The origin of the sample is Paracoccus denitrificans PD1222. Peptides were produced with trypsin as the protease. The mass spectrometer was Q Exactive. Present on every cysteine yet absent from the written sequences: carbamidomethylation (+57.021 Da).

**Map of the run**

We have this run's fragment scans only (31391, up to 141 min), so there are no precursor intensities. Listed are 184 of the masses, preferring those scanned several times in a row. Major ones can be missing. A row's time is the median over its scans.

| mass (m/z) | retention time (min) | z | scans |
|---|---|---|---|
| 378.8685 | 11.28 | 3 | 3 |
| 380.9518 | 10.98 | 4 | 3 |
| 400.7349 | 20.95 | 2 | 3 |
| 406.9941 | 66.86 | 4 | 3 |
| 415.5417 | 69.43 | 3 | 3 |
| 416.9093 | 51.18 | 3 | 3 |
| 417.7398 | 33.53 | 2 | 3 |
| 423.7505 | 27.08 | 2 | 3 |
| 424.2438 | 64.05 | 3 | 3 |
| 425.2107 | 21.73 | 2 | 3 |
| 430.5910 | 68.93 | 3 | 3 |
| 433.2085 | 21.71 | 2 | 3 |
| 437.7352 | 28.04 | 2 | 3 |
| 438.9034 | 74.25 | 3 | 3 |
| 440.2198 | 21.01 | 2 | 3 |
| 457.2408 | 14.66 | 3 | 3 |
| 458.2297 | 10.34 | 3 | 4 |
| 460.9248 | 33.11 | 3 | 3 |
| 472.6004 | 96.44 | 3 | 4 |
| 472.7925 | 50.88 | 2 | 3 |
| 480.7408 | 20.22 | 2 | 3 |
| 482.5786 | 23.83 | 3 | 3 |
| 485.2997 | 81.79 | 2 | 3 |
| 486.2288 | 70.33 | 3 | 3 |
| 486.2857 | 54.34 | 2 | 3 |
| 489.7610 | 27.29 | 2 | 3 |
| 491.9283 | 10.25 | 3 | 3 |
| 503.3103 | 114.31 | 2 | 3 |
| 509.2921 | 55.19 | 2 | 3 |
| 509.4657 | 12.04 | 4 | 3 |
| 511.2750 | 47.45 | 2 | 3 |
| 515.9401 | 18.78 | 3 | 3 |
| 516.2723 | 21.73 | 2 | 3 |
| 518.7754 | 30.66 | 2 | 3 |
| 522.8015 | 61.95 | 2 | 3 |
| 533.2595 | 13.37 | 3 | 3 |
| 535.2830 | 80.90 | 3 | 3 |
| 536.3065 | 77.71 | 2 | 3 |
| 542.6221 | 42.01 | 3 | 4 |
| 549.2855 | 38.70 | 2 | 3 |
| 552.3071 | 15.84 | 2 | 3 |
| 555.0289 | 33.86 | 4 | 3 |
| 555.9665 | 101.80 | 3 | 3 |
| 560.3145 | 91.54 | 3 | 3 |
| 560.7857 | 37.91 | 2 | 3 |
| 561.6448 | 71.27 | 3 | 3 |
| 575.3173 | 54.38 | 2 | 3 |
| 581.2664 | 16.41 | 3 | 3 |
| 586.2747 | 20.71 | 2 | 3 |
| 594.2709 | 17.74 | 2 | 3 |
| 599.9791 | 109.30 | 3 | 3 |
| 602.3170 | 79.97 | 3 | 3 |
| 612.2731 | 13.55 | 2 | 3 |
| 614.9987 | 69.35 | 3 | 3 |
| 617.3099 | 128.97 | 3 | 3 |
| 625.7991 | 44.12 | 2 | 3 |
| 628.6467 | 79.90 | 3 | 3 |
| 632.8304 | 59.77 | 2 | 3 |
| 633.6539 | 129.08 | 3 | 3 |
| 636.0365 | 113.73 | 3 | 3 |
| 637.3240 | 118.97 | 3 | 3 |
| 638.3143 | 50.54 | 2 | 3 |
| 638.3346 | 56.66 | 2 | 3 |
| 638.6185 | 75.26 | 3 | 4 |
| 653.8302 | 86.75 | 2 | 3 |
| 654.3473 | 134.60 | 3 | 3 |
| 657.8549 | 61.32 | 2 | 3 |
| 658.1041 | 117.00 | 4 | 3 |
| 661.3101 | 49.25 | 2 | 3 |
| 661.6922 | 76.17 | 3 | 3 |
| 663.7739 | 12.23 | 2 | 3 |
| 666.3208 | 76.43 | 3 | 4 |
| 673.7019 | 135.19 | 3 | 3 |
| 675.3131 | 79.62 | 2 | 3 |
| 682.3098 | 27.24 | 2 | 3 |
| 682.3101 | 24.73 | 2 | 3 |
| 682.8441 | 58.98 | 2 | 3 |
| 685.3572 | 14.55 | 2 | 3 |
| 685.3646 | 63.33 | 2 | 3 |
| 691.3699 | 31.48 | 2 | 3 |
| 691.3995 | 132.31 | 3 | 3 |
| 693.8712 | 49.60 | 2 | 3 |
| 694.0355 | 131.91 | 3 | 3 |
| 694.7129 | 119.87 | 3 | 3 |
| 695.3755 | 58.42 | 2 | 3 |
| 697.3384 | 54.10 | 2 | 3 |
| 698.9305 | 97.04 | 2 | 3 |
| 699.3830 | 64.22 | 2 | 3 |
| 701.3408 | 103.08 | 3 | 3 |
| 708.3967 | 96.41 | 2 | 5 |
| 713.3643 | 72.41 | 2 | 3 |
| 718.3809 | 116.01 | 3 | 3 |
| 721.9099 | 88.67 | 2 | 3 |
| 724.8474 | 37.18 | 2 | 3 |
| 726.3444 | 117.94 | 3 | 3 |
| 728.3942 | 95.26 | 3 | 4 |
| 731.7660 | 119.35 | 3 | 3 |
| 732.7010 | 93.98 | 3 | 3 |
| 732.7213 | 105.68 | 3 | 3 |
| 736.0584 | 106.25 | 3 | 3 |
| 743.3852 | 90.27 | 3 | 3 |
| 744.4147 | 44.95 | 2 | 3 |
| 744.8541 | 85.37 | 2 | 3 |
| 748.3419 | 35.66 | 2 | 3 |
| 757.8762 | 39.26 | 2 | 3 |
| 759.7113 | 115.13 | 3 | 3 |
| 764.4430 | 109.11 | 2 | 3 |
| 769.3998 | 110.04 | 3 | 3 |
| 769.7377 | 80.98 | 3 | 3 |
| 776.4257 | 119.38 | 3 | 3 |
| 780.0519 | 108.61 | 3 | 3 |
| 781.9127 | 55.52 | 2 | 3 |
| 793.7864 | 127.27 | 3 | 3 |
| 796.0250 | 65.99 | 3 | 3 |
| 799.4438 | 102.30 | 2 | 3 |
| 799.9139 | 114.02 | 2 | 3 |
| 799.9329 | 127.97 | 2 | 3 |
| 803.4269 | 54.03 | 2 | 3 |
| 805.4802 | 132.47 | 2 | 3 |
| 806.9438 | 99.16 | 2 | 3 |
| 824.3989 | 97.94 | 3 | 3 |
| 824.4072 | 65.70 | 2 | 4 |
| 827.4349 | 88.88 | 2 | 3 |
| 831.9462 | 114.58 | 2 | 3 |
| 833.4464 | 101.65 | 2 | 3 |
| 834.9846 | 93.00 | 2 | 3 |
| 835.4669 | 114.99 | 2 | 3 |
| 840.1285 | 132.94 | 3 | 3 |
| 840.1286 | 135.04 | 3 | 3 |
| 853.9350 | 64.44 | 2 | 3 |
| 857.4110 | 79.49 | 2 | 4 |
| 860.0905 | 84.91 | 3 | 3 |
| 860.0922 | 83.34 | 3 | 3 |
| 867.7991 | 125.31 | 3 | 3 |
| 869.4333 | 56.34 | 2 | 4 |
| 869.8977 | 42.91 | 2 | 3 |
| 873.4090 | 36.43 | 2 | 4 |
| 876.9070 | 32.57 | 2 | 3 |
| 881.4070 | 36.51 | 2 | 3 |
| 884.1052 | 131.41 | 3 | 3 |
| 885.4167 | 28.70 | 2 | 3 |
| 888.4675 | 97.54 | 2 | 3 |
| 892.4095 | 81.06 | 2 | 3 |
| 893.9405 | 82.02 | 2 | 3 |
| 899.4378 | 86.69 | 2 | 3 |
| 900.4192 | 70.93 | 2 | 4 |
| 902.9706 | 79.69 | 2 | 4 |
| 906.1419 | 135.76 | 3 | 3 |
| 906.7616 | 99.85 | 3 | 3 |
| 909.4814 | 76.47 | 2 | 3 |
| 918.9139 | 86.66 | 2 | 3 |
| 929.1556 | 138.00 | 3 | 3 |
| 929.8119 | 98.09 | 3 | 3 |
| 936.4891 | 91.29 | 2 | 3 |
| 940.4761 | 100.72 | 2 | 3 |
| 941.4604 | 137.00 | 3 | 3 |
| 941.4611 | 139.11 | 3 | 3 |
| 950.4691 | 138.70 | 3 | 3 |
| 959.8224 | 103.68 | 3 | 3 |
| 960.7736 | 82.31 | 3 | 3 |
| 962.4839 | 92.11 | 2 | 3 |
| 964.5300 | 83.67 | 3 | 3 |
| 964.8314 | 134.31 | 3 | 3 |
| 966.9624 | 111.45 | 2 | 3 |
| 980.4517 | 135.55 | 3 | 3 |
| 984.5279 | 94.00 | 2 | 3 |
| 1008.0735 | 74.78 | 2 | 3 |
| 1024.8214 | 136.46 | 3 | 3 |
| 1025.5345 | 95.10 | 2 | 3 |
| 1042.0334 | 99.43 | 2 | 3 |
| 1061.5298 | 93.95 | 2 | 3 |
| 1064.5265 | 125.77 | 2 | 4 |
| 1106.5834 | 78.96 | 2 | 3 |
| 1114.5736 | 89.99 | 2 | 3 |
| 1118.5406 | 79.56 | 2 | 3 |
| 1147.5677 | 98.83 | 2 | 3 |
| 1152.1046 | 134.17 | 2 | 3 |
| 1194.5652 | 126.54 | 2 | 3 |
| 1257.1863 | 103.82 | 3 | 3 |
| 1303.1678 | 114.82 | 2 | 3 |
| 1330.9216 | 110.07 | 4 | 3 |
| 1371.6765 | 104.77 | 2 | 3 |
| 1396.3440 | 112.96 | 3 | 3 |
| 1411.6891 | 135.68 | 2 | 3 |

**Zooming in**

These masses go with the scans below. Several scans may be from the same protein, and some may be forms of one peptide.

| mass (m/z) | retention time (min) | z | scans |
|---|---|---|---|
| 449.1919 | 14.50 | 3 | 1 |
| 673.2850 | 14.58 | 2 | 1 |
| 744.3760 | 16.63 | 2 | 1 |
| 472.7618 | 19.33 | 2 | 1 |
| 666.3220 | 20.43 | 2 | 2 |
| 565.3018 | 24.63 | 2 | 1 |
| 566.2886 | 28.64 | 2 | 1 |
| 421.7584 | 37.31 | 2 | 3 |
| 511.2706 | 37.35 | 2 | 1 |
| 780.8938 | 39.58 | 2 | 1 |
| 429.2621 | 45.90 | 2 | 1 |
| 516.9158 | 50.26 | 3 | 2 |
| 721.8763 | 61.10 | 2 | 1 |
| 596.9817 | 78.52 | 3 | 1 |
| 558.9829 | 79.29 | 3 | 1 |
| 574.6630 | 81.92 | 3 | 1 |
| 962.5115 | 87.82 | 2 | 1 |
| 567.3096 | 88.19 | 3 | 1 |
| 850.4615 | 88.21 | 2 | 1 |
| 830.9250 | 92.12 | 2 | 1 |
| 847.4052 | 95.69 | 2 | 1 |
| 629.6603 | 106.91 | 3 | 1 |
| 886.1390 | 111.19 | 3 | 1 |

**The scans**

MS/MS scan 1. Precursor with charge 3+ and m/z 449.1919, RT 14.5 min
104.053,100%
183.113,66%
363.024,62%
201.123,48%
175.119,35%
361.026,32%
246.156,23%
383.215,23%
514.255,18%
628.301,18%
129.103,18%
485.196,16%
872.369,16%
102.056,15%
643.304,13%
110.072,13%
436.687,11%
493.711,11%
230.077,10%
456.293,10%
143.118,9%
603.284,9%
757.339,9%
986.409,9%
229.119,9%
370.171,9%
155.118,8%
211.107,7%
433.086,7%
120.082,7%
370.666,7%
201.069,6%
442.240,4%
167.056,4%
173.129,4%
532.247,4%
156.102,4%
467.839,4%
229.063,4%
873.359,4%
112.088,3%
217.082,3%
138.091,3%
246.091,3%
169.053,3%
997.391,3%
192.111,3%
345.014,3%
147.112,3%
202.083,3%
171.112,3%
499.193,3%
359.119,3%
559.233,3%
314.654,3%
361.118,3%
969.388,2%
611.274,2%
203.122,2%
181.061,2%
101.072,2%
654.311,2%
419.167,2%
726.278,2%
Putative peptide: EVMNDENMHAR [99%]
Matched peaks: 102.056: a_1, 104.053: imm. M, 110.072: imm. H, 112.088: imm. R-NH3, 175.119: y_1, 192.111: y_3^2, 201.123: a_2, 202.083: internal ND-CO, 211.107: b_2-H2O, 229.119: b_2, 230.077: internal ND, 246.091: internal MN, 246.156: y_2, 314.654: y_5^2, 359.119: internal NDE, 361.118: internal MND, 370.171: y_6-H2O^2, 370.666: y_6-NH3^2, 383.215: y_3, 436.687: y_7^2, 485.196: y_8-NH3^2, 493.711: y_8^2, 514.255: y_4, 559.233: y_9^2, 611.274: y_5-NH3, 628.301: y_5, 757.339: y_6, 872.369: y_7, 969.388: y_8-NH3, 986.409: y_8

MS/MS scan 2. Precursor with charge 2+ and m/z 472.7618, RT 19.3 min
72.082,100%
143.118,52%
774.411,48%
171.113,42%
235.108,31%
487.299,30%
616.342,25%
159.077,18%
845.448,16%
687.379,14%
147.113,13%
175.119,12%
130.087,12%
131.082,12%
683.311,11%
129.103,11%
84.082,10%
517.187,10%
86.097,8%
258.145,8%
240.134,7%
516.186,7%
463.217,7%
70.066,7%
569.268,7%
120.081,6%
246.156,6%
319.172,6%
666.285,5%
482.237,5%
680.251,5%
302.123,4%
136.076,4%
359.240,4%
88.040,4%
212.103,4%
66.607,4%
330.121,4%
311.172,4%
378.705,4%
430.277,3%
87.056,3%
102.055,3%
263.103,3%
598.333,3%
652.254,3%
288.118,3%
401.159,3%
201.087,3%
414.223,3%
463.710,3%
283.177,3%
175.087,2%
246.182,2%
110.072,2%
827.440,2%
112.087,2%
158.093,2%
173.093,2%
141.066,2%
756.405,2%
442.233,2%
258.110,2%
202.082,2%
Putative peptide: VASAEGALAR [99%]
Matched peaks: 72.082: imm. V, 86.097: imm. L/I, 102.055: imm. E, 112.087: imm. R-NH3, 131.082: internal AS-CO, 141.066: internal AS-H2O, 143.118: a_2, 158.093: y_1-NH3, 159.077: internal AS, 171.113: b_2, 173.093: internal AE-CO, 175.119: y_1, 201.087: internal AE, 240.134: b_3-H2O, 246.156: y_2, 258.110: internal AEG, 258.145: b_3, 288.118: internal SAE, 311.172: b_4-H2O, 359.240: y_3, 378.705: y_8-H2O^2, 414.223: y_9-H2O^2, 430.277: y_4, 487.299: y_5, 598.333: y_6-H2O, 616.342: y_6, 687.379: y_7, 756.405: y_8-H2O, 774.411: y_8, 827.440: y_9-H2O, 845.448: y_9
Further peaks fit a co-eluting peptide: DFNSYGSR, charge 2, m/z 473.21; its peaks: 263.103: b_2, 319.172: y_3, 482.237: y_4, 569.268: y_5, 683.311: y_6

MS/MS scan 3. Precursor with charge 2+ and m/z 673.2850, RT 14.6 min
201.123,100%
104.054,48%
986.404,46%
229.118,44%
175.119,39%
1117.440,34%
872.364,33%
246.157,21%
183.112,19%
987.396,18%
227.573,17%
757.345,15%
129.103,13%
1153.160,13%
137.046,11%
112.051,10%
The same neutral mass as scan 1, in a different charge state and at about the same time. Shared peaks include that scan's b_2, y_1, y_2, y_6, y_7 and y_8.
Putative peptide: EVMNDENMHAR [99%]
Matched peaks: 104.054: imm. M, 175.119: y_1, 201.123: a_2, 229.118: b_2, 246.157: y_2, 757.345: y_6, 872.364: y_7, 986.404: y_8, 1117.440: y_9

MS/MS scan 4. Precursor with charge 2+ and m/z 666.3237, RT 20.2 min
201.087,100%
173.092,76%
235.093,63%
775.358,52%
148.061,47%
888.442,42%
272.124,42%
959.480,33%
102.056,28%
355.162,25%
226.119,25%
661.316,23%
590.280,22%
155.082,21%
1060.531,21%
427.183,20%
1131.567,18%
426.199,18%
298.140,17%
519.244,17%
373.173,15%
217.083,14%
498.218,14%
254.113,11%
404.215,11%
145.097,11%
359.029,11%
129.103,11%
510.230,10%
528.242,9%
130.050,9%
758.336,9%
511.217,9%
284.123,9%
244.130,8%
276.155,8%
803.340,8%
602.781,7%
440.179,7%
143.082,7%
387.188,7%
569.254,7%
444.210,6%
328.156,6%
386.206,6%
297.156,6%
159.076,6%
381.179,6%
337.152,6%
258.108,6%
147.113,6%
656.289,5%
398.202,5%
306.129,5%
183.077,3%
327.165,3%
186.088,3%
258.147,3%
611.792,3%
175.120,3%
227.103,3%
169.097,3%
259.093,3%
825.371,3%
Putative peptide: AEATALNAADQEK [99%]
Matched peaks: 102.056: imm. E, 129.103: y_1-H2O, 143.082: internal AA, 147.113: y_1, 173.092: a_2, 183.077: b_2-H2O, 186.088: internal NA, 201.087: b_2, 244.130: a_3, 254.113: b_3-H2O, 258.108: internal QE, 258.147: y_2-H2O, 272.124: b_3, 276.155: y_2, 355.162: b_4-H2O, 373.173: b_4, 386.206: y_3-H2O, 387.188: y_3-NH3, 404.215: y_3, 426.199: b_5-H2O, 444.210: b_5, 519.244: y_4, 590.280: y_5, 661.316: y_6, 758.336: y_7-NH3, 775.358: y_7, 888.442: y_8, 959.480: y_9, 1060.531: y_10, 1131.567: y_11
Further peaks fit a co-eluting peptide: EAAANAPAEEAASE, charge 2, m/z 665.79; its peaks: 148.061: y_1, 235.093: y_2, 306.129: y_3, 528.242: b_6, 803.340: y_8, 825.371: b_9

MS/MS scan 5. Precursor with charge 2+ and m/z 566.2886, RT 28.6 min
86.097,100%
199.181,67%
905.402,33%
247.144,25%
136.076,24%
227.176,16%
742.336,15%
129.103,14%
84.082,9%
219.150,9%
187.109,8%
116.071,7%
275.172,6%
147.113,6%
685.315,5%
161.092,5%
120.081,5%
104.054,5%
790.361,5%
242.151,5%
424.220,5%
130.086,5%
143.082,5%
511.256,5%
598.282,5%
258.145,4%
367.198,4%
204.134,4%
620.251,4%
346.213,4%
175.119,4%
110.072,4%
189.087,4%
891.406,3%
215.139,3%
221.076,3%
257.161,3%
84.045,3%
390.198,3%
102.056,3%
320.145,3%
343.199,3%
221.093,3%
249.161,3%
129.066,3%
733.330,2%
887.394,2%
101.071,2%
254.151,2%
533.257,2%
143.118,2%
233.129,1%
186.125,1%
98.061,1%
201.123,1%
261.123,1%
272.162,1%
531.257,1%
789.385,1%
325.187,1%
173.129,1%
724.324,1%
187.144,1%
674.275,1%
Putative peptide: LIYGSSSGYGK [99%]
Matched peaks: 84.082: imm. K-NH3, 86.097: imm. L/I, 129.103: y_1-H2O, 130.086: y_1-NH3, 136.076: imm. Y, 147.113: y_1, 186.125: y_2-H2O, 187.109: y_2-NH3, 199.181: a_2, 204.134: y_2, 221.093: internal YG, 227.176: b_2, 367.198: y_3, 424.220: y_4, 511.256: y_5, 598.282: y_6, 685.315: y_7, 724.324: y_8-H2O, 742.336: y_8, 887.394: y_9-H2O, 905.402: y_9

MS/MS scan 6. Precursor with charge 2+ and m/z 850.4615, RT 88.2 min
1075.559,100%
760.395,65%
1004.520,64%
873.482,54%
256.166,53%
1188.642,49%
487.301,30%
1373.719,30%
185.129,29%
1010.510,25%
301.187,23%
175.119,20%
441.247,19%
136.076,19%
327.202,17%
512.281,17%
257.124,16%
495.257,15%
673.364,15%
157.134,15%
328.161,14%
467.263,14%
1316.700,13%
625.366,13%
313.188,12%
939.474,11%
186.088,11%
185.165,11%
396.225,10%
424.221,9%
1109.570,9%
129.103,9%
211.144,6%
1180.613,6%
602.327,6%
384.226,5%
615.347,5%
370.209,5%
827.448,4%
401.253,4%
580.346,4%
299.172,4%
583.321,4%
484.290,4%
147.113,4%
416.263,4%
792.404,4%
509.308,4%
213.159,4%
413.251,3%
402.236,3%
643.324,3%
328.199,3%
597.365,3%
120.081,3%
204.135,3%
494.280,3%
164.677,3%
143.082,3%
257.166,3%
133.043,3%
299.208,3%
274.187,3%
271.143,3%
Putative peptide: ALAAGQLAMISADAAAVR [99%]
Matched peaks: 143.082: internal AA, 157.134: a_2, 175.119: y_1, 185.129: b_2, 186.088: internal GQ, 256.166: b_3, 257.124: internal AGQ, 274.187: y_2, 299.172: internal GQL, 299.208: a_4, 313.188: internal QLA, 327.202: b_4, 328.161: internal AAGQ, 328.199: y_3-NH3, 370.209: internal AGQL, 384.226: b_5, 416.263: y_4, 484.290: a_6, 487.301: y_5, 495.257: b_6-NH3, 512.281: b_6, 602.327: y_6, 625.366: b_7, 673.364: y_7, 760.395: y_8, 827.448: b_9, 873.482: y_9, 1004.520: y_10, 1075.559: y_11, 1188.642: y_12, 1316.700: y_13, 1373.719: y_14

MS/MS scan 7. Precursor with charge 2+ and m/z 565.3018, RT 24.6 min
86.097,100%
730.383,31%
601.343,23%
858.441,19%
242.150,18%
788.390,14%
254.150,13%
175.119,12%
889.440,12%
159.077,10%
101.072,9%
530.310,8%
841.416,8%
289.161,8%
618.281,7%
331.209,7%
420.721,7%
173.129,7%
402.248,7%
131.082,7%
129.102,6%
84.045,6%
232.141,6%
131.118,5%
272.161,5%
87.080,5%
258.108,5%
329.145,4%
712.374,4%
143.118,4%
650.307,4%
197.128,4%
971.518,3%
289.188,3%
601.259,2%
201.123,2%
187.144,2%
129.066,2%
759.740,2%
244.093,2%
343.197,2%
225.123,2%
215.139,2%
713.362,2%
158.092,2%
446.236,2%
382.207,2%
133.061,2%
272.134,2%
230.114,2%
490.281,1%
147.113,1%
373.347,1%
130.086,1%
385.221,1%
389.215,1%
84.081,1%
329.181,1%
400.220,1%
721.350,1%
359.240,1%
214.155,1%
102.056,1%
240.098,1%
Putative peptide: ASLQEAQLNR [99%]
Matched peaks: 84.045: imm. E-H2O, 86.097: imm. L/I, 101.072: imm. Q, 102.056: imm. E, 131.082: a_2, 158.092: y_1-NH3, 159.077: b_2, 173.129: internal SL-CO, 175.119: y_1, 201.123: internal SL, 230.114: internal QE-CO, 240.098: internal QE-H2O, 254.150: b_3-H2O, 258.108: internal QE, 272.134: y_2-NH3, 272.161: b_3, 289.161: y_2, 329.145: internal QEA, 329.181: internal SLQ, 382.207: b_4-H2O, 385.221: y_3-NH3, 400.220: b_4, 402.248: y_3, 420.721: y_7-H2O^2, 530.310: y_4, 601.343: y_5, 712.374: y_6-H2O, 713.362: y_6-NH3, 730.383: y_6, 841.416: y_7-NH3, 858.441: y_7, 971.518: y_8
Further peaks fit a co-eluting peptide: AGLTGLNDNQK, charge 2, m/z 565.79; its peaks: 129.066: b_2, 147.113: y_1, 242.150: b_3, 343.197: b_4, 389.215: y_3, 618.281: y_5, 788.390: y_7, 889.440: y_8

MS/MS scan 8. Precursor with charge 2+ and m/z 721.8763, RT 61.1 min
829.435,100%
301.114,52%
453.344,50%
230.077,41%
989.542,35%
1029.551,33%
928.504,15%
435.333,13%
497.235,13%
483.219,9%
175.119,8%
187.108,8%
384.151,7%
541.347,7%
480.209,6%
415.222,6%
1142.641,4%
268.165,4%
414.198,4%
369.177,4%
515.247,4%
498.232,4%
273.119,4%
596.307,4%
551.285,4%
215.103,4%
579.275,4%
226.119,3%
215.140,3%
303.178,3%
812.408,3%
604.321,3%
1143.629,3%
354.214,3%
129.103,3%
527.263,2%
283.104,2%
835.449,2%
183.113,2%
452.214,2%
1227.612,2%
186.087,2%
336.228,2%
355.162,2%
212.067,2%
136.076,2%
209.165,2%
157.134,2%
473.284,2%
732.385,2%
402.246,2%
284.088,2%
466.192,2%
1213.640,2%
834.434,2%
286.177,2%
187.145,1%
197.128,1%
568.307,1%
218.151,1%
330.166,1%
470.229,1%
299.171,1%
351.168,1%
Putative peptide: DNALTVPQMAVQR [99%]
Matched peaks: 175.119: y_1, 186.087: internal NA, 187.145: internal LT-CO, 197.128: internal VP, 212.067: b_2-H2O, 215.140: internal LT, 226.119: internal PQ, 230.077: b_2, 268.165: internal ALT-H2O, 273.119: a_3, 283.104: b_3-H2O, 284.088: b_3-NH3, 286.177: internal ALT, 299.171: internal NAL, 301.114: b_3, 303.178: y_2, 402.246: y_3, 414.198: b_4, 415.222: y_7^2, 473.284: y_4, 497.235: b_5-H2O, 515.247: b_5, 527.263: internal PQMAV, 596.307: b_6-H2O, 604.321: y_5, 732.385: y_6, 812.408: y_7-NH3, 829.435: y_7, 928.504: y_8, 1029.551: y_9, 1142.641: y_10

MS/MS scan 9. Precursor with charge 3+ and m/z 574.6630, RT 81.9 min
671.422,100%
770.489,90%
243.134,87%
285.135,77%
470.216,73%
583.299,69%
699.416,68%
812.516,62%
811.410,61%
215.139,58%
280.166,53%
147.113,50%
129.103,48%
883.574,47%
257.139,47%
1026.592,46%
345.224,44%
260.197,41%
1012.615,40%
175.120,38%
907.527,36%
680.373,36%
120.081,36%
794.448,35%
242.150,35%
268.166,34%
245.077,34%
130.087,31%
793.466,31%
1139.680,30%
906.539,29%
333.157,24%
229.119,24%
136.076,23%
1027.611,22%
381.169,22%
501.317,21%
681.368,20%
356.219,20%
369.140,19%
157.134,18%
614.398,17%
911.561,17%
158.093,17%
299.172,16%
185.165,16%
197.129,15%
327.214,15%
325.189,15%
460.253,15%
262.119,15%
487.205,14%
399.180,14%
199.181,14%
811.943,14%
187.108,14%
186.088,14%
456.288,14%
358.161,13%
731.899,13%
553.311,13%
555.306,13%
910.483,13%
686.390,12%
Putative peptide: HFNAILDVIGRPELK [99%]
Matched peaks: 120.081: imm. F, 129.103: y_1-H2O, 130.087: y_1-NH3, 147.113: y_1, 257.139: a_2, 260.197: y_2, 285.135: b_2, 299.172: internal NAI, 327.214: internal IGR, 333.157: internal FNA, 381.169: b_3-H2O, 399.180: b_3, 456.288: y_8^2, 470.216: b_4, 555.306: a_5, 583.299: b_5, 699.416: y_6, 731.899: b_13^2, 811.410: b_7, 910.483: b_8, 911.561: y_8, 1026.592: y_9, 1139.680: y_10

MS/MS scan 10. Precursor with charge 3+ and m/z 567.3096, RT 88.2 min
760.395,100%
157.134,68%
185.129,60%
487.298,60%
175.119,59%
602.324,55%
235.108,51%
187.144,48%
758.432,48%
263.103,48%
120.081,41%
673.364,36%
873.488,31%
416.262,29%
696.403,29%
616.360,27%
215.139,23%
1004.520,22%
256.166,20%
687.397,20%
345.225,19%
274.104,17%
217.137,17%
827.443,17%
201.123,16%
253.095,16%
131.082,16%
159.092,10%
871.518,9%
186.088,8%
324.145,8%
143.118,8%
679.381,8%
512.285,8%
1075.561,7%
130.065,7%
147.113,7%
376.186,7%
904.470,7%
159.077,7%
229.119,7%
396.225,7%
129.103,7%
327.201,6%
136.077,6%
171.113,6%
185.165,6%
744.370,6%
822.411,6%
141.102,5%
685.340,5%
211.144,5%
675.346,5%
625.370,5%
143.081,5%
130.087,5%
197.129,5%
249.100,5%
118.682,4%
Same neutral mass as scan 6, at another charge and at about the same time. The peaks in common include scan 6's y_4, y_5, y_6, y_7, y_8, y_9, y_10 and y_11.
Putative peptide: ALAAGQLAMISADAAAVR [99%]
Matched peaks: 131.082: internal SA-CO, 143.081: internal AA, 143.118: internal AV-CO, 157.134: a_2, 159.077: internal SA, 171.113: internal AV, 175.119: y_1, 185.129: b_2, 186.088: internal GQ, 201.123: internal IS, 256.166: b_3, 274.104: internal SAD, 327.201: b_4, 345.225: y_3, 416.262: y_4, 487.298: y_5, 512.285: b_6, 602.324: y_6, 625.370: b_7, 673.364: y_7, 679.381: b_8-NH3, 696.403: b_8, 760.395: y_8, 827.443: b_9, 873.488: y_9, 1004.520: y_10, 1075.561: y_11

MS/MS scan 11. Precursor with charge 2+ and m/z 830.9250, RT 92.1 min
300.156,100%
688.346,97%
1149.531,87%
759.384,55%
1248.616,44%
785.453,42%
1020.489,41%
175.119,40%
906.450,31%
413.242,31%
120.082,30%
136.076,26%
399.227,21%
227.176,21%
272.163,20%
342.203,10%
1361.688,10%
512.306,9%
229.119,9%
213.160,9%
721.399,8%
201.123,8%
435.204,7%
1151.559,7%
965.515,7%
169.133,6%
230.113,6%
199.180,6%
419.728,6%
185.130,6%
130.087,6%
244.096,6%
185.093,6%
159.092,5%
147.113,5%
Putative peptide: ADILVENFAPGVMER [99%]
Matched peaks: 120.082: imm. F, 175.119: y_1, 199.180: internal IL-CO, 201.123: internal DI-CO, 213.160: internal LV, 227.176: internal IL, 229.119: internal DI, 272.163: a_3, 300.156: b_3, 342.203: internal DIL, 413.242: b_4, 435.204: y_3, 512.306: b_5, 688.346: y_6, 759.384: y_7, 906.450: y_8, 1020.489: y_9, 1149.531: y_10, 1248.616: y_11, 1361.688: y_12

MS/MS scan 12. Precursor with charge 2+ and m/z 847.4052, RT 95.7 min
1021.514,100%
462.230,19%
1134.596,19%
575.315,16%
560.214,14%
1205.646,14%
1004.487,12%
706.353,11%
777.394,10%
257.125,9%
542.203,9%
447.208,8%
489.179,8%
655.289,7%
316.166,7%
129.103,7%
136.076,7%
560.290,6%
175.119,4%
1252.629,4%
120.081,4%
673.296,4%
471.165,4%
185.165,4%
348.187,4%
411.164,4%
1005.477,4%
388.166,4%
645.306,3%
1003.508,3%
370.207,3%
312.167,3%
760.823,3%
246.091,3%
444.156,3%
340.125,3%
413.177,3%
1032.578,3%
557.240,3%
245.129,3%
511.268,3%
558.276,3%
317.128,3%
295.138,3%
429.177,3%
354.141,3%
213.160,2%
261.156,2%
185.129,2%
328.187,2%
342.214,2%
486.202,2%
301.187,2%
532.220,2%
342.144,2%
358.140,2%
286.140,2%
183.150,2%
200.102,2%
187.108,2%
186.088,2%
Putative peptide: GDMGGAALPFAMLNSNK [99%]
Matched peaks: 120.081: imm. F, 129.103: y_1-H2O, 185.129: internal AL, 186.088: internal GGA, 200.102: internal GAA, 245.129: internal PF, 246.091: internal MGG, 257.125: internal GGAA, 261.156: y_2, 316.166: internal PFA, 317.128: internal MGGA, 348.187: y_3, 447.208: internal PFAM, 462.230: y_4, 471.165: b_6-H2O, 489.179: b_6, 511.268: y_9^2, 532.220: a_7, 542.203: b_7-H2O, 560.214: b_7, 560.290: internal PFAML, 575.315: y_5, 645.306: a_8, 655.289: b_8-H2O, 673.296: b_8, 706.353: y_6, 777.394: y_7, 1003.508: y_9-H2O, 1004.487: y_9-NH3, 1021.514: y_9, 1134.596: y_10, 1205.646: y_11

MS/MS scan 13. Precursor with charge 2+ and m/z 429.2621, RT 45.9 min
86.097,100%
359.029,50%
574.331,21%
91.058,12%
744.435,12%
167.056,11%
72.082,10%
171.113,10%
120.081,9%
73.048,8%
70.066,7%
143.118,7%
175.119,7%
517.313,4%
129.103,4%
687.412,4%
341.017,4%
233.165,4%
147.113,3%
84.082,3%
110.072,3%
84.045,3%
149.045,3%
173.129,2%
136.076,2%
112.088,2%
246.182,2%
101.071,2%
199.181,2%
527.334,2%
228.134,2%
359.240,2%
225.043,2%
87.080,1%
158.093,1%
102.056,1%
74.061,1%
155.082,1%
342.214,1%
Putative peptide: LGLGSAALR [99%]
Matched peaks: 86.097: imm. L/I, 112.088: imm. R-NH3, 143.118: a_2, 158.093: y_1-NH3, 171.113: b_2, 175.119: y_1, 228.134: internal GLG, 342.214: y_3-NH3, 359.240: y_3, 517.313: y_5, 574.331: y_6, 687.412: y_7, 744.435: y_8

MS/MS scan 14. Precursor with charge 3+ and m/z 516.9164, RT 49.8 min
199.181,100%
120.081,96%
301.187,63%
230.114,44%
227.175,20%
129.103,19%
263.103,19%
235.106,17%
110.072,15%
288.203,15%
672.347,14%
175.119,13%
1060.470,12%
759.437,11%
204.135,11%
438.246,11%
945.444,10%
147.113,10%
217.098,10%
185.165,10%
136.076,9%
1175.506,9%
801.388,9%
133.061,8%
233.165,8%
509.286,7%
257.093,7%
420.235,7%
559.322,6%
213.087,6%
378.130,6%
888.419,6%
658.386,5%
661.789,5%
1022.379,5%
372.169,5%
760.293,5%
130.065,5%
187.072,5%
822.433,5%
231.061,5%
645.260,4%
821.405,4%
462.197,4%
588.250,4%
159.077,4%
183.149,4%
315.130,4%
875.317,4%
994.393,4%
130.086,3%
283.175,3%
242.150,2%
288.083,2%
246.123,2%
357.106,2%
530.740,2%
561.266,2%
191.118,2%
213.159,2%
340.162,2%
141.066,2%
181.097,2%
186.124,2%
Putative peptide: LIFDDGSEYAHPGK [99%]
Matched peaks: 110.072: imm. H, 120.081: imm. F, 129.103: y_1-H2O, 130.086: y_1-NH3, 136.076: imm. Y, 147.113: y_1, 186.124: y_2-H2O, 199.181: a_2, 204.135: y_2, 227.175: b_2, 231.061: internal DD, 235.106: internal YA, 263.103: internal FD, 283.175: y_3-H2O, 288.083: internal DDG, 301.187: y_3, 372.169: internal YAH, 378.130: internal FDD, 420.235: y_4-H2O, 438.246: y_4, 509.286: y_5, 530.740: y_10^2, 588.250: y_11^2, 661.789: y_12^2, 672.347: y_6, 801.388: y_7, 888.419: y_8, 945.444: y_9, 1060.470: y_10, 1175.506: y_11

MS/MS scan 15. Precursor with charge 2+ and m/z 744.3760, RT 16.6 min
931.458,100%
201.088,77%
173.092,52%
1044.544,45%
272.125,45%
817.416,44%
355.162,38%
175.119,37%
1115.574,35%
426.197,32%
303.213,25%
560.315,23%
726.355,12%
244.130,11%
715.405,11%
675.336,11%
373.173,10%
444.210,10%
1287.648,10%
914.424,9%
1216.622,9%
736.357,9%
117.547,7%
Compared with scan 4, this peptide measures about 156.10 Da heavier. The peaks in common include scan 4's b_2, b_3, b_4 and b_5. Moved by the same mass: scan 4's y_1 to 303.213 (y_2 here), y_3 to 560.315 (y_4 here), y_4 to 675.336 (y_5 here), y_6 to 817.416 (y_7 here), y_7 to 931.458 (y_8 here).
Putative peptide: AEATALNAADQEKR [99%]
Matched peaks: 173.092: a_2, 175.119: y_1, 201.088: b_2, 244.130: a_3, 272.125: b_3, 303.213: y_2, 355.162: b_4-H2O, 373.173: b_4, 426.197: b_5-H2O, 444.210: b_5, 560.315: y_4, 675.336: y_5, 817.416: y_7, 914.424: y_8-NH3, 931.458: y_8, 1044.544: y_9, 1115.574: y_10, 1216.622: y_11, 1287.648: y_12

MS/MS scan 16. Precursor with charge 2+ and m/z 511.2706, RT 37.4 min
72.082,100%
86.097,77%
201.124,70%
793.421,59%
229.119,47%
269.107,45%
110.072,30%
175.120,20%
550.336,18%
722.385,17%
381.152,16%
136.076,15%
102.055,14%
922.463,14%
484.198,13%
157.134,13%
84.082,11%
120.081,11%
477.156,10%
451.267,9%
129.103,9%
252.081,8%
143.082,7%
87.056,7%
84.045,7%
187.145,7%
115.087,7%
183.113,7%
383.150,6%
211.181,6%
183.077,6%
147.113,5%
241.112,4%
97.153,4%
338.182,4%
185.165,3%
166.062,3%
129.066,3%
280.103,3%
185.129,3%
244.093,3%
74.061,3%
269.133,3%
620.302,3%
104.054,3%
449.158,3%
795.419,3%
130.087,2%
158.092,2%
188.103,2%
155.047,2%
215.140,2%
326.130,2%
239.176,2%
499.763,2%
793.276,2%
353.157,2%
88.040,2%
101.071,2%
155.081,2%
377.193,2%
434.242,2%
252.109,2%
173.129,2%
Putative peptide: VEAGDVLYR [99%]
Matched peaks: 72.082: imm. V, 84.045: imm. E-H2O, 86.097: imm. L/I, 88.040: imm. D, 101.071: internal AG-CO, 102.055: imm. E, 129.066: internal AG, 136.076: imm. Y, 158.092: y_1-NH3, 175.120: y_1, 201.124: a_2, 229.119: b_2, 244.093: internal AGD, 338.182: y_2, 434.242: y_3-NH3, 451.267: y_3, 550.336: y_4, 722.385: y_6, 793.421: y_7, 922.463: y_8

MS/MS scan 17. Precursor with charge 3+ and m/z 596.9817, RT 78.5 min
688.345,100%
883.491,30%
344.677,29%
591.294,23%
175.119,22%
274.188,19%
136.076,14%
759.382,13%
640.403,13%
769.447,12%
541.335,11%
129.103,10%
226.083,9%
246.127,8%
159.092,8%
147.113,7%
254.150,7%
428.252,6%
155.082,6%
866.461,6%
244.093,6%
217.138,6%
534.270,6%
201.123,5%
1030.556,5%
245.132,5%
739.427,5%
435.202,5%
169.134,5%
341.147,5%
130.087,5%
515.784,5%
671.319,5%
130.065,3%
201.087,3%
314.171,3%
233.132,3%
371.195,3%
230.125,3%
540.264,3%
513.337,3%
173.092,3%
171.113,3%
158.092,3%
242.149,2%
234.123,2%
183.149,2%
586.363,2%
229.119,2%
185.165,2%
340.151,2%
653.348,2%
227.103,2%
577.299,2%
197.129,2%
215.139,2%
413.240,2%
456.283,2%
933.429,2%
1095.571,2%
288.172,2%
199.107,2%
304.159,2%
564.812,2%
Compared with scan 11, this peptide measures about 128.09 Da heavier. Shared peaks include that scan's y_1, y_3, y_6 and y_7. Moved by the same mass: that scan's b_3 to 428.252 (b_4 here), b_4 to 541.335 (b_5 here), b_5 to 640.403 (b_6 here).
Putative peptide: KADILVENFAPGVMER [99%]
Matched peaks: 155.082: internal PG, 158.092: y_1-NH3, 175.119: y_1, 201.123: internal DI-CO, 226.083: internal EN-H2O, 229.119: internal DI, 244.093: internal EN, 254.150: internal PGV, 304.159: y_2, 344.677: y_6^2, 413.240: internal ADIL, 428.252: b_4, 435.202: y_3, 513.337: a_5, 515.784: b_9^2, 534.270: y_4, 541.335: b_5, 591.294: y_5, 640.403: b_6, 671.319: y_6-NH3, 688.345: y_6, 759.382: y_7, 769.447: b_7, 866.461: b_8-NH3, 883.491: b_8, 1030.556: b_9

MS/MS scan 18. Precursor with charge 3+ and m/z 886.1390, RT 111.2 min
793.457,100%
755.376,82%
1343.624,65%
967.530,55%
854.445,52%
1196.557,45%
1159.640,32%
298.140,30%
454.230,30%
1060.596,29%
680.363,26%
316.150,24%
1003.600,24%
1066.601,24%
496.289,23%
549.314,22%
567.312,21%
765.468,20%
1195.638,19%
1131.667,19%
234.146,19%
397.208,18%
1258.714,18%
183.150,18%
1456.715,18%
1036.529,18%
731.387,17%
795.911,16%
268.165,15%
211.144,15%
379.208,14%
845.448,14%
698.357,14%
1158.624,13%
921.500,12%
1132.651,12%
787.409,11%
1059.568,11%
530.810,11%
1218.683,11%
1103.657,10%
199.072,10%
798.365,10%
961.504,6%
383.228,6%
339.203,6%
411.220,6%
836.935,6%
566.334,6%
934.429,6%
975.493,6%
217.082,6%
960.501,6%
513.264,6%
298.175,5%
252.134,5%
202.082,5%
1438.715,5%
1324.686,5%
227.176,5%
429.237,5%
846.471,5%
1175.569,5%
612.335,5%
Putative peptide: RPLEPSLPLGASNEEVIVGMLGYSK [99%]
Matched peaks: 183.150: internal PL-CO, 202.082: internal SN, 211.144: internal PL, 234.146: y_2, 268.165: internal PLG, 298.175: internal PSL, 339.203: internal PLGA, 397.208: y_3, 454.230: y_4, 496.289: b_4, 530.810: b_10^2, 566.334: b_11^2, 567.312: y_5, 680.363: b_6, 698.357: y_6, 731.387: b_14^2, 755.376: y_7, 765.468: a_7, 787.409: b_15-NH3^2, 793.457: b_7, 795.911: b_15^2, 836.935: b_16-NH3^2, 845.448: b_16^2, 854.445: y_8, 967.530: y_9, 1003.600: b_9, 1066.601: y_10, 1103.657: a_11, 1131.667: b_11, 1195.638: y_11, 1218.683: b_12, 1324.686: y_12, 1438.715: y_13
Further peaks fit a co-eluting peptide: ESVIFCDQIMGLGFR, charge 2, m/z 886.43; its peaks: 217.082: b_2, 316.150: b_3, 379.208: y_3, 429.237: b_4, 549.314: y_5, 921.500: y_8, 1036.529: y_9, 1196.557: y_10, 1343.624: y_11, 1456.715: y_12

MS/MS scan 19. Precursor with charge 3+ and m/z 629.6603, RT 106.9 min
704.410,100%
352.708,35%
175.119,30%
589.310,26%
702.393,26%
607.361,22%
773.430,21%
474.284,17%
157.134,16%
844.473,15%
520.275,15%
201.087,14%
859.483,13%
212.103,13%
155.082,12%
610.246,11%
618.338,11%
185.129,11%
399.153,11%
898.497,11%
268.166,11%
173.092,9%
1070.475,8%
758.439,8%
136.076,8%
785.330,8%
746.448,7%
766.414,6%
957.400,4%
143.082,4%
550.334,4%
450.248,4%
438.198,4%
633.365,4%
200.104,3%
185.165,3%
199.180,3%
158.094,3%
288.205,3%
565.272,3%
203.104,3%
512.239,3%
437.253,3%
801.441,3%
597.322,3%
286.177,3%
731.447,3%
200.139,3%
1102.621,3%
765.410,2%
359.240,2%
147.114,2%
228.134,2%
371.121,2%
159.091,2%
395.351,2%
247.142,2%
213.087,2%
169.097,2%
Putative peptide: AEFPNPEGDLLPGLYVR [99%]
Matched peaks: 136.076: imm. Y, 155.082: internal PG, 158.094: y_1-NH3, 173.092: a_2, 175.119: y_1, 201.087: b_2, 212.103: internal PN, 268.166: internal LPG, 352.708: y_6^2, 399.153: internal PEGD, 437.253: y_3, 438.198: internal PNPE, 512.239: internal PEGDL, 550.334: y_4, 607.361: y_5, 610.246: internal PNPEGD, 704.410: y_6, 957.400: b_9, 1070.475: b_10, 1102.621: y_10

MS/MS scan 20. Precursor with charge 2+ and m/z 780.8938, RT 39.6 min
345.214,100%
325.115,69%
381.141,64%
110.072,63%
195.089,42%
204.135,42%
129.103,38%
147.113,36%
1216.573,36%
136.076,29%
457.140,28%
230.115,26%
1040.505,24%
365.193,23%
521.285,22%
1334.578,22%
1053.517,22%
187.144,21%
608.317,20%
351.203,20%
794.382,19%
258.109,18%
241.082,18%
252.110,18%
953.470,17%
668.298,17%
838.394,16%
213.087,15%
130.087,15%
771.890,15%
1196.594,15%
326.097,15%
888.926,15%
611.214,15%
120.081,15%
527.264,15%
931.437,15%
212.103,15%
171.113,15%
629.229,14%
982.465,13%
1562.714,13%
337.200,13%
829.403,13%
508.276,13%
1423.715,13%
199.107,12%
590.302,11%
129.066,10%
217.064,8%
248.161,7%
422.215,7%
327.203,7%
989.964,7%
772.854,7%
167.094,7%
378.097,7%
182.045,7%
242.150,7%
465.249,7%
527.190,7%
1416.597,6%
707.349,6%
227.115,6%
Putative peptide: HGGLGVSPYNAYPTK [99%]
Matched peaks: 110.072: imm. H, 129.103: y_1-H2O, 130.087: y_1-NH3, 136.076: imm. Y, 147.113: y_1, 167.094: a_2, 171.113: internal GL, 195.089: b_2, 199.107: internal PT, 248.161: y_2, 252.110: b_3, 327.203: y_3-H2O, 337.200: a_4, 345.214: y_3, 365.193: b_4, 422.215: b_5, 508.276: y_4, 521.285: b_6, 527.264: b_11^2, 590.302: b_7-H2O, 608.317: b_7, 771.890: parent-H2O^2, 953.470: y_8, 982.465: b_10, 1040.505: y_9, 1053.517: b_11, 1196.594: y_11, 1216.573: b_12, 1423.715: y_14

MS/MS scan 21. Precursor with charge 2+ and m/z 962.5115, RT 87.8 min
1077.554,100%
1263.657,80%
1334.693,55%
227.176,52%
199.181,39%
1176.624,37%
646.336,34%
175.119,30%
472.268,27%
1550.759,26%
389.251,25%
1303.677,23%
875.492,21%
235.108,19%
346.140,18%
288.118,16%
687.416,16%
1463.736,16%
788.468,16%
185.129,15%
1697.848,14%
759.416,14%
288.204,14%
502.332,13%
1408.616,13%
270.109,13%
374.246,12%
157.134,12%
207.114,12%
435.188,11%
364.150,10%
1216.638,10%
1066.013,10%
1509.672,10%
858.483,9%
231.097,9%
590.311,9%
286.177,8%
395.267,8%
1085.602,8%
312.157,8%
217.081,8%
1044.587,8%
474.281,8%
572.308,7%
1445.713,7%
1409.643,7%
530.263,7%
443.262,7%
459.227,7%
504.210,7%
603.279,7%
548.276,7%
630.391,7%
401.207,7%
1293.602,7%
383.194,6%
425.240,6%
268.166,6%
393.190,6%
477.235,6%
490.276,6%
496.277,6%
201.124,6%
Putative peptide: LLFSEASVDSSTGQITLR [90%]
Matched peaks: 175.119: y_1, 199.181: a_2, 207.114: internal FS-CO, 217.081: internal SE, 227.176: b_2, 235.108: internal FS, 270.109: internal SEA-H2O, 288.118: internal SEA, 288.204: y_2, 346.140: internal FSE-H2O, 364.150: internal FSE, 374.246: b_3, 389.251: y_3, 435.188: internal FSEA, 443.262: b_4-H2O, 477.235: internal LFSE, 502.332: y_4, 572.308: b_5-H2O, 630.391: y_5, 687.416: y_6, 788.468: y_7, 875.492: y_8, 1077.554: y_10, 1176.624: y_11, 1263.657: y_12, 1334.693: y_13, 1445.713: y_14-H2O, 1463.736: y_14, 1550.759: y_15, 1697.848: y_16

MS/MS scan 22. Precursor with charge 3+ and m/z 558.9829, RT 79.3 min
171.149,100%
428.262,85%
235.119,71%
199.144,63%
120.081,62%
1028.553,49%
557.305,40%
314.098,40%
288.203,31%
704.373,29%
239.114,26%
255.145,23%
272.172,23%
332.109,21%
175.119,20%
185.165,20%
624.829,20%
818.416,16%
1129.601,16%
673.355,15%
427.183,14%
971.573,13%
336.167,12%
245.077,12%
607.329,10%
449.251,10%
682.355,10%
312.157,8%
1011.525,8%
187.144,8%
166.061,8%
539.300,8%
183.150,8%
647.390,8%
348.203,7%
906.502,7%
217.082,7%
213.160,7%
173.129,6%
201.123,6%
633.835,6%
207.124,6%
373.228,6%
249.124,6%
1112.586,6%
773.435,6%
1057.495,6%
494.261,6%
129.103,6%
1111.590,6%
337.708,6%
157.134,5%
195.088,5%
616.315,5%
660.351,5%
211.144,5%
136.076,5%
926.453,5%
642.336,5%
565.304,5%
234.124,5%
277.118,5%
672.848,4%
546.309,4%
Putative peptide: VVLPHTPLNFEGVPR [99%]
Matched peaks: 120.081: imm. F, 171.149: a_2, 175.119: y_1, 183.150: internal LP-CO, 185.165: internal VL-CO, 199.144: b_2, 207.124: internal PH-CO, 211.144: internal LP, 213.160: internal VL, 235.119: internal PH, 239.114: internal HT, 249.124: internal FE-CO, 255.145: y_2-NH3, 272.172: y_2, 277.118: internal FE, 336.167: internal PHT, 348.203: internal LPH, 428.262: y_4, 449.251: internal LPHT, 539.300: y_5-H2O, 557.305: y_5, 565.304: y_10^2, 624.829: y_11-H2O^2, 633.835: y_11^2, 647.390: b_6, 660.351: internal PHTPLN, 673.355: y_12-H2O^2, 682.355: y_12^2, 704.373: y_6, 818.416: y_7, 971.573: b_9, 1011.525: y_9-NH3, 1028.553: y_9, 1111.590: y_10-H2O, 1112.586: y_10-H2O 13C, 1129.601: y_10

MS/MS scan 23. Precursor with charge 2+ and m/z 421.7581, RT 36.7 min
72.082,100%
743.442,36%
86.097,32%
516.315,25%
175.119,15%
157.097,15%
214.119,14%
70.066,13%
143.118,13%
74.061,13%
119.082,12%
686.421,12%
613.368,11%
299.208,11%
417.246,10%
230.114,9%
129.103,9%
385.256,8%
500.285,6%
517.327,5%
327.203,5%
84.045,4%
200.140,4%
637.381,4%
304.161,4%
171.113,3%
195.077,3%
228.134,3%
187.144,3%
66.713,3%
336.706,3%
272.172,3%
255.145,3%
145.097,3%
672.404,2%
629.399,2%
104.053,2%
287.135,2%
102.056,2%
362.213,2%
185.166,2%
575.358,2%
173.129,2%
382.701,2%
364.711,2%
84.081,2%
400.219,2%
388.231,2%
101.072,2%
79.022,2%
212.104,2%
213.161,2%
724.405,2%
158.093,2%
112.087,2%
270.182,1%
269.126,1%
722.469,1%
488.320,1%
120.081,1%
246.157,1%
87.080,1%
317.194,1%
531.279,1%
Putative peptide: VGGIVIER [99%]
Matched peaks: 72.082: imm. V, 84.045: imm. E-H2O, 86.097: imm. L/I, 102.056: imm. E, 112.087: imm. R-NH3, 129.103: a_2, 143.118: internal GI-CO, 157.097: b_2, 158.093: y_1-NH3, 171.113: internal GI, 175.119: y_1, 185.166: internal IV-CO, 213.161: internal IV, 214.119: b_3, 228.134: internal GGI, 270.182: internal GIV, 287.135: y_2-NH3, 299.208: a_4, 304.161: y_2, 327.203: b_4, 400.219: y_3-NH3, 417.246: y_3, 516.315: y_4, 629.399: y_5, 686.421: y_6, 743.442: y_7

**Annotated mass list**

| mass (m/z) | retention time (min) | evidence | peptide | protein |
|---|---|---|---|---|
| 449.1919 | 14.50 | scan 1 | EVMNDENMHAR | L-carnitine dehydratase/bile acid-inducible protein F (A1B714) |
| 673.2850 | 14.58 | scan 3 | EVMNDENMHAR | L-carnitine dehydratase/bile acid-inducible protein F (A1B714) |
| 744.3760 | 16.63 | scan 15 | AEATALNAADQEKR | Efflux transporter, RND family, MFP subunit (A1B681) |
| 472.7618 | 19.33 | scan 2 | VASAEGALAR | Efflux transporter, RND family, MFP subunit (A1B681) |
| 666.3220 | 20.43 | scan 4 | AEATALNAADQEK | Efflux transporter, RND family, MFP subunit (A1B681) |
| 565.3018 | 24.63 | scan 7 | ASLQEAQLNR | Efflux transporter, RND family, MFP subunit (A1B681) |
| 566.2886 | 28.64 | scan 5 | LIYGSSSGYGK | L-carnitine dehydratase/bile acid-inducible protein F (A1B714) |
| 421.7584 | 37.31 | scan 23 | VGGIVIER | Efflux transporter, RND family, MFP subunit (A1B681) |
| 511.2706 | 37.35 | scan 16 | VEAGDVLYR | Efflux transporter, RND family, MFP subunit (A1B681) |
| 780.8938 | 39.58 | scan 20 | HGGLGVSPYNAYPTK | L-carnitine dehydratase/bile acid-inducible protein F (A1B714) |
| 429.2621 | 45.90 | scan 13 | LGLGSAALR | L-carnitine dehydratase/bile acid-inducible protein F (A1B714) |
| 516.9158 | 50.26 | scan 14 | LIFDDGSEYAHPGK | Efflux transporter, RND family, MFP subunit (A1B681) |
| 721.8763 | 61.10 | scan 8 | DNALTVPQMAVQR | Efflux transporter, RND family, MFP subunit (A1B681) |
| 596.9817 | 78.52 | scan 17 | KADILVENFAPGVMER | L-carnitine dehydratase/bile acid-inducible protein F (A1B714) |
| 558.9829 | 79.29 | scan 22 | VVLPHTPLNFEGVPR | L-carnitine dehydratase/bile acid-inducible protein F (A1B714) |
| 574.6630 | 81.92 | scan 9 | HFNAILDVIGRPELK | L-carnitine dehydratase/bile acid-inducible protein F (A1B714) |
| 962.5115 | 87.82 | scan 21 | LLFSEASVDSSTGQITLR | Efflux transporter, RND family, MFP subunit (A1B681) |
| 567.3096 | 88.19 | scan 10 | ALAAGQLAMISADAAAVR | Efflux transporter, RND family, MFP subunit (A1B681) |
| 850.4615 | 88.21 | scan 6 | ALAAGQLAMISADAAAVR | Efflux transporter, RND family, MFP subunit (A1B681) |
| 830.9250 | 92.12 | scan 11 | ADILVENFAPGVMER | L-carnitine dehydratase/bile acid-inducible protein F (A1B714) |
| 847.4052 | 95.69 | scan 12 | GDMGGAALPFAMLNSNK | L-carnitine dehydratase/bile acid-inducible protein F (A1B714) |
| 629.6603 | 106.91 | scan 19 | AEFPNPEGDLLPGLYVR | Efflux transporter, RND family, MFP subunit (A1B681) |
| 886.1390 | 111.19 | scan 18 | RPLEPSLPLGASNEEVIVGMLGYSK | L-carnitine dehydratase/bile acid-inducible protein F (A1B714) |

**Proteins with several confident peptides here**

- Scans 1, 3, 5, 9, 11, 12, 13, 17, 18, 20 and 22: 10 peptides of L-carnitine dehydratase/bile acid-inducible protein F (Pden_3227, A1B714). These scans cover residues 62-78, 100-124, 130-140, 241-255, 268-282, 335-345 and 359-398 of its 410 residues.
- Scans 2, 4, 6, 7, 8, 10, 14, 15, 16, 19, 21 and 23: 11 peptides of Efflux transporter, RND family, MFP subunit (Pden_2941, A1B681). These scans cover residues 66-73, 81-89, 99-122, 156-165, 222-288 and 297-309 of its 397 residues.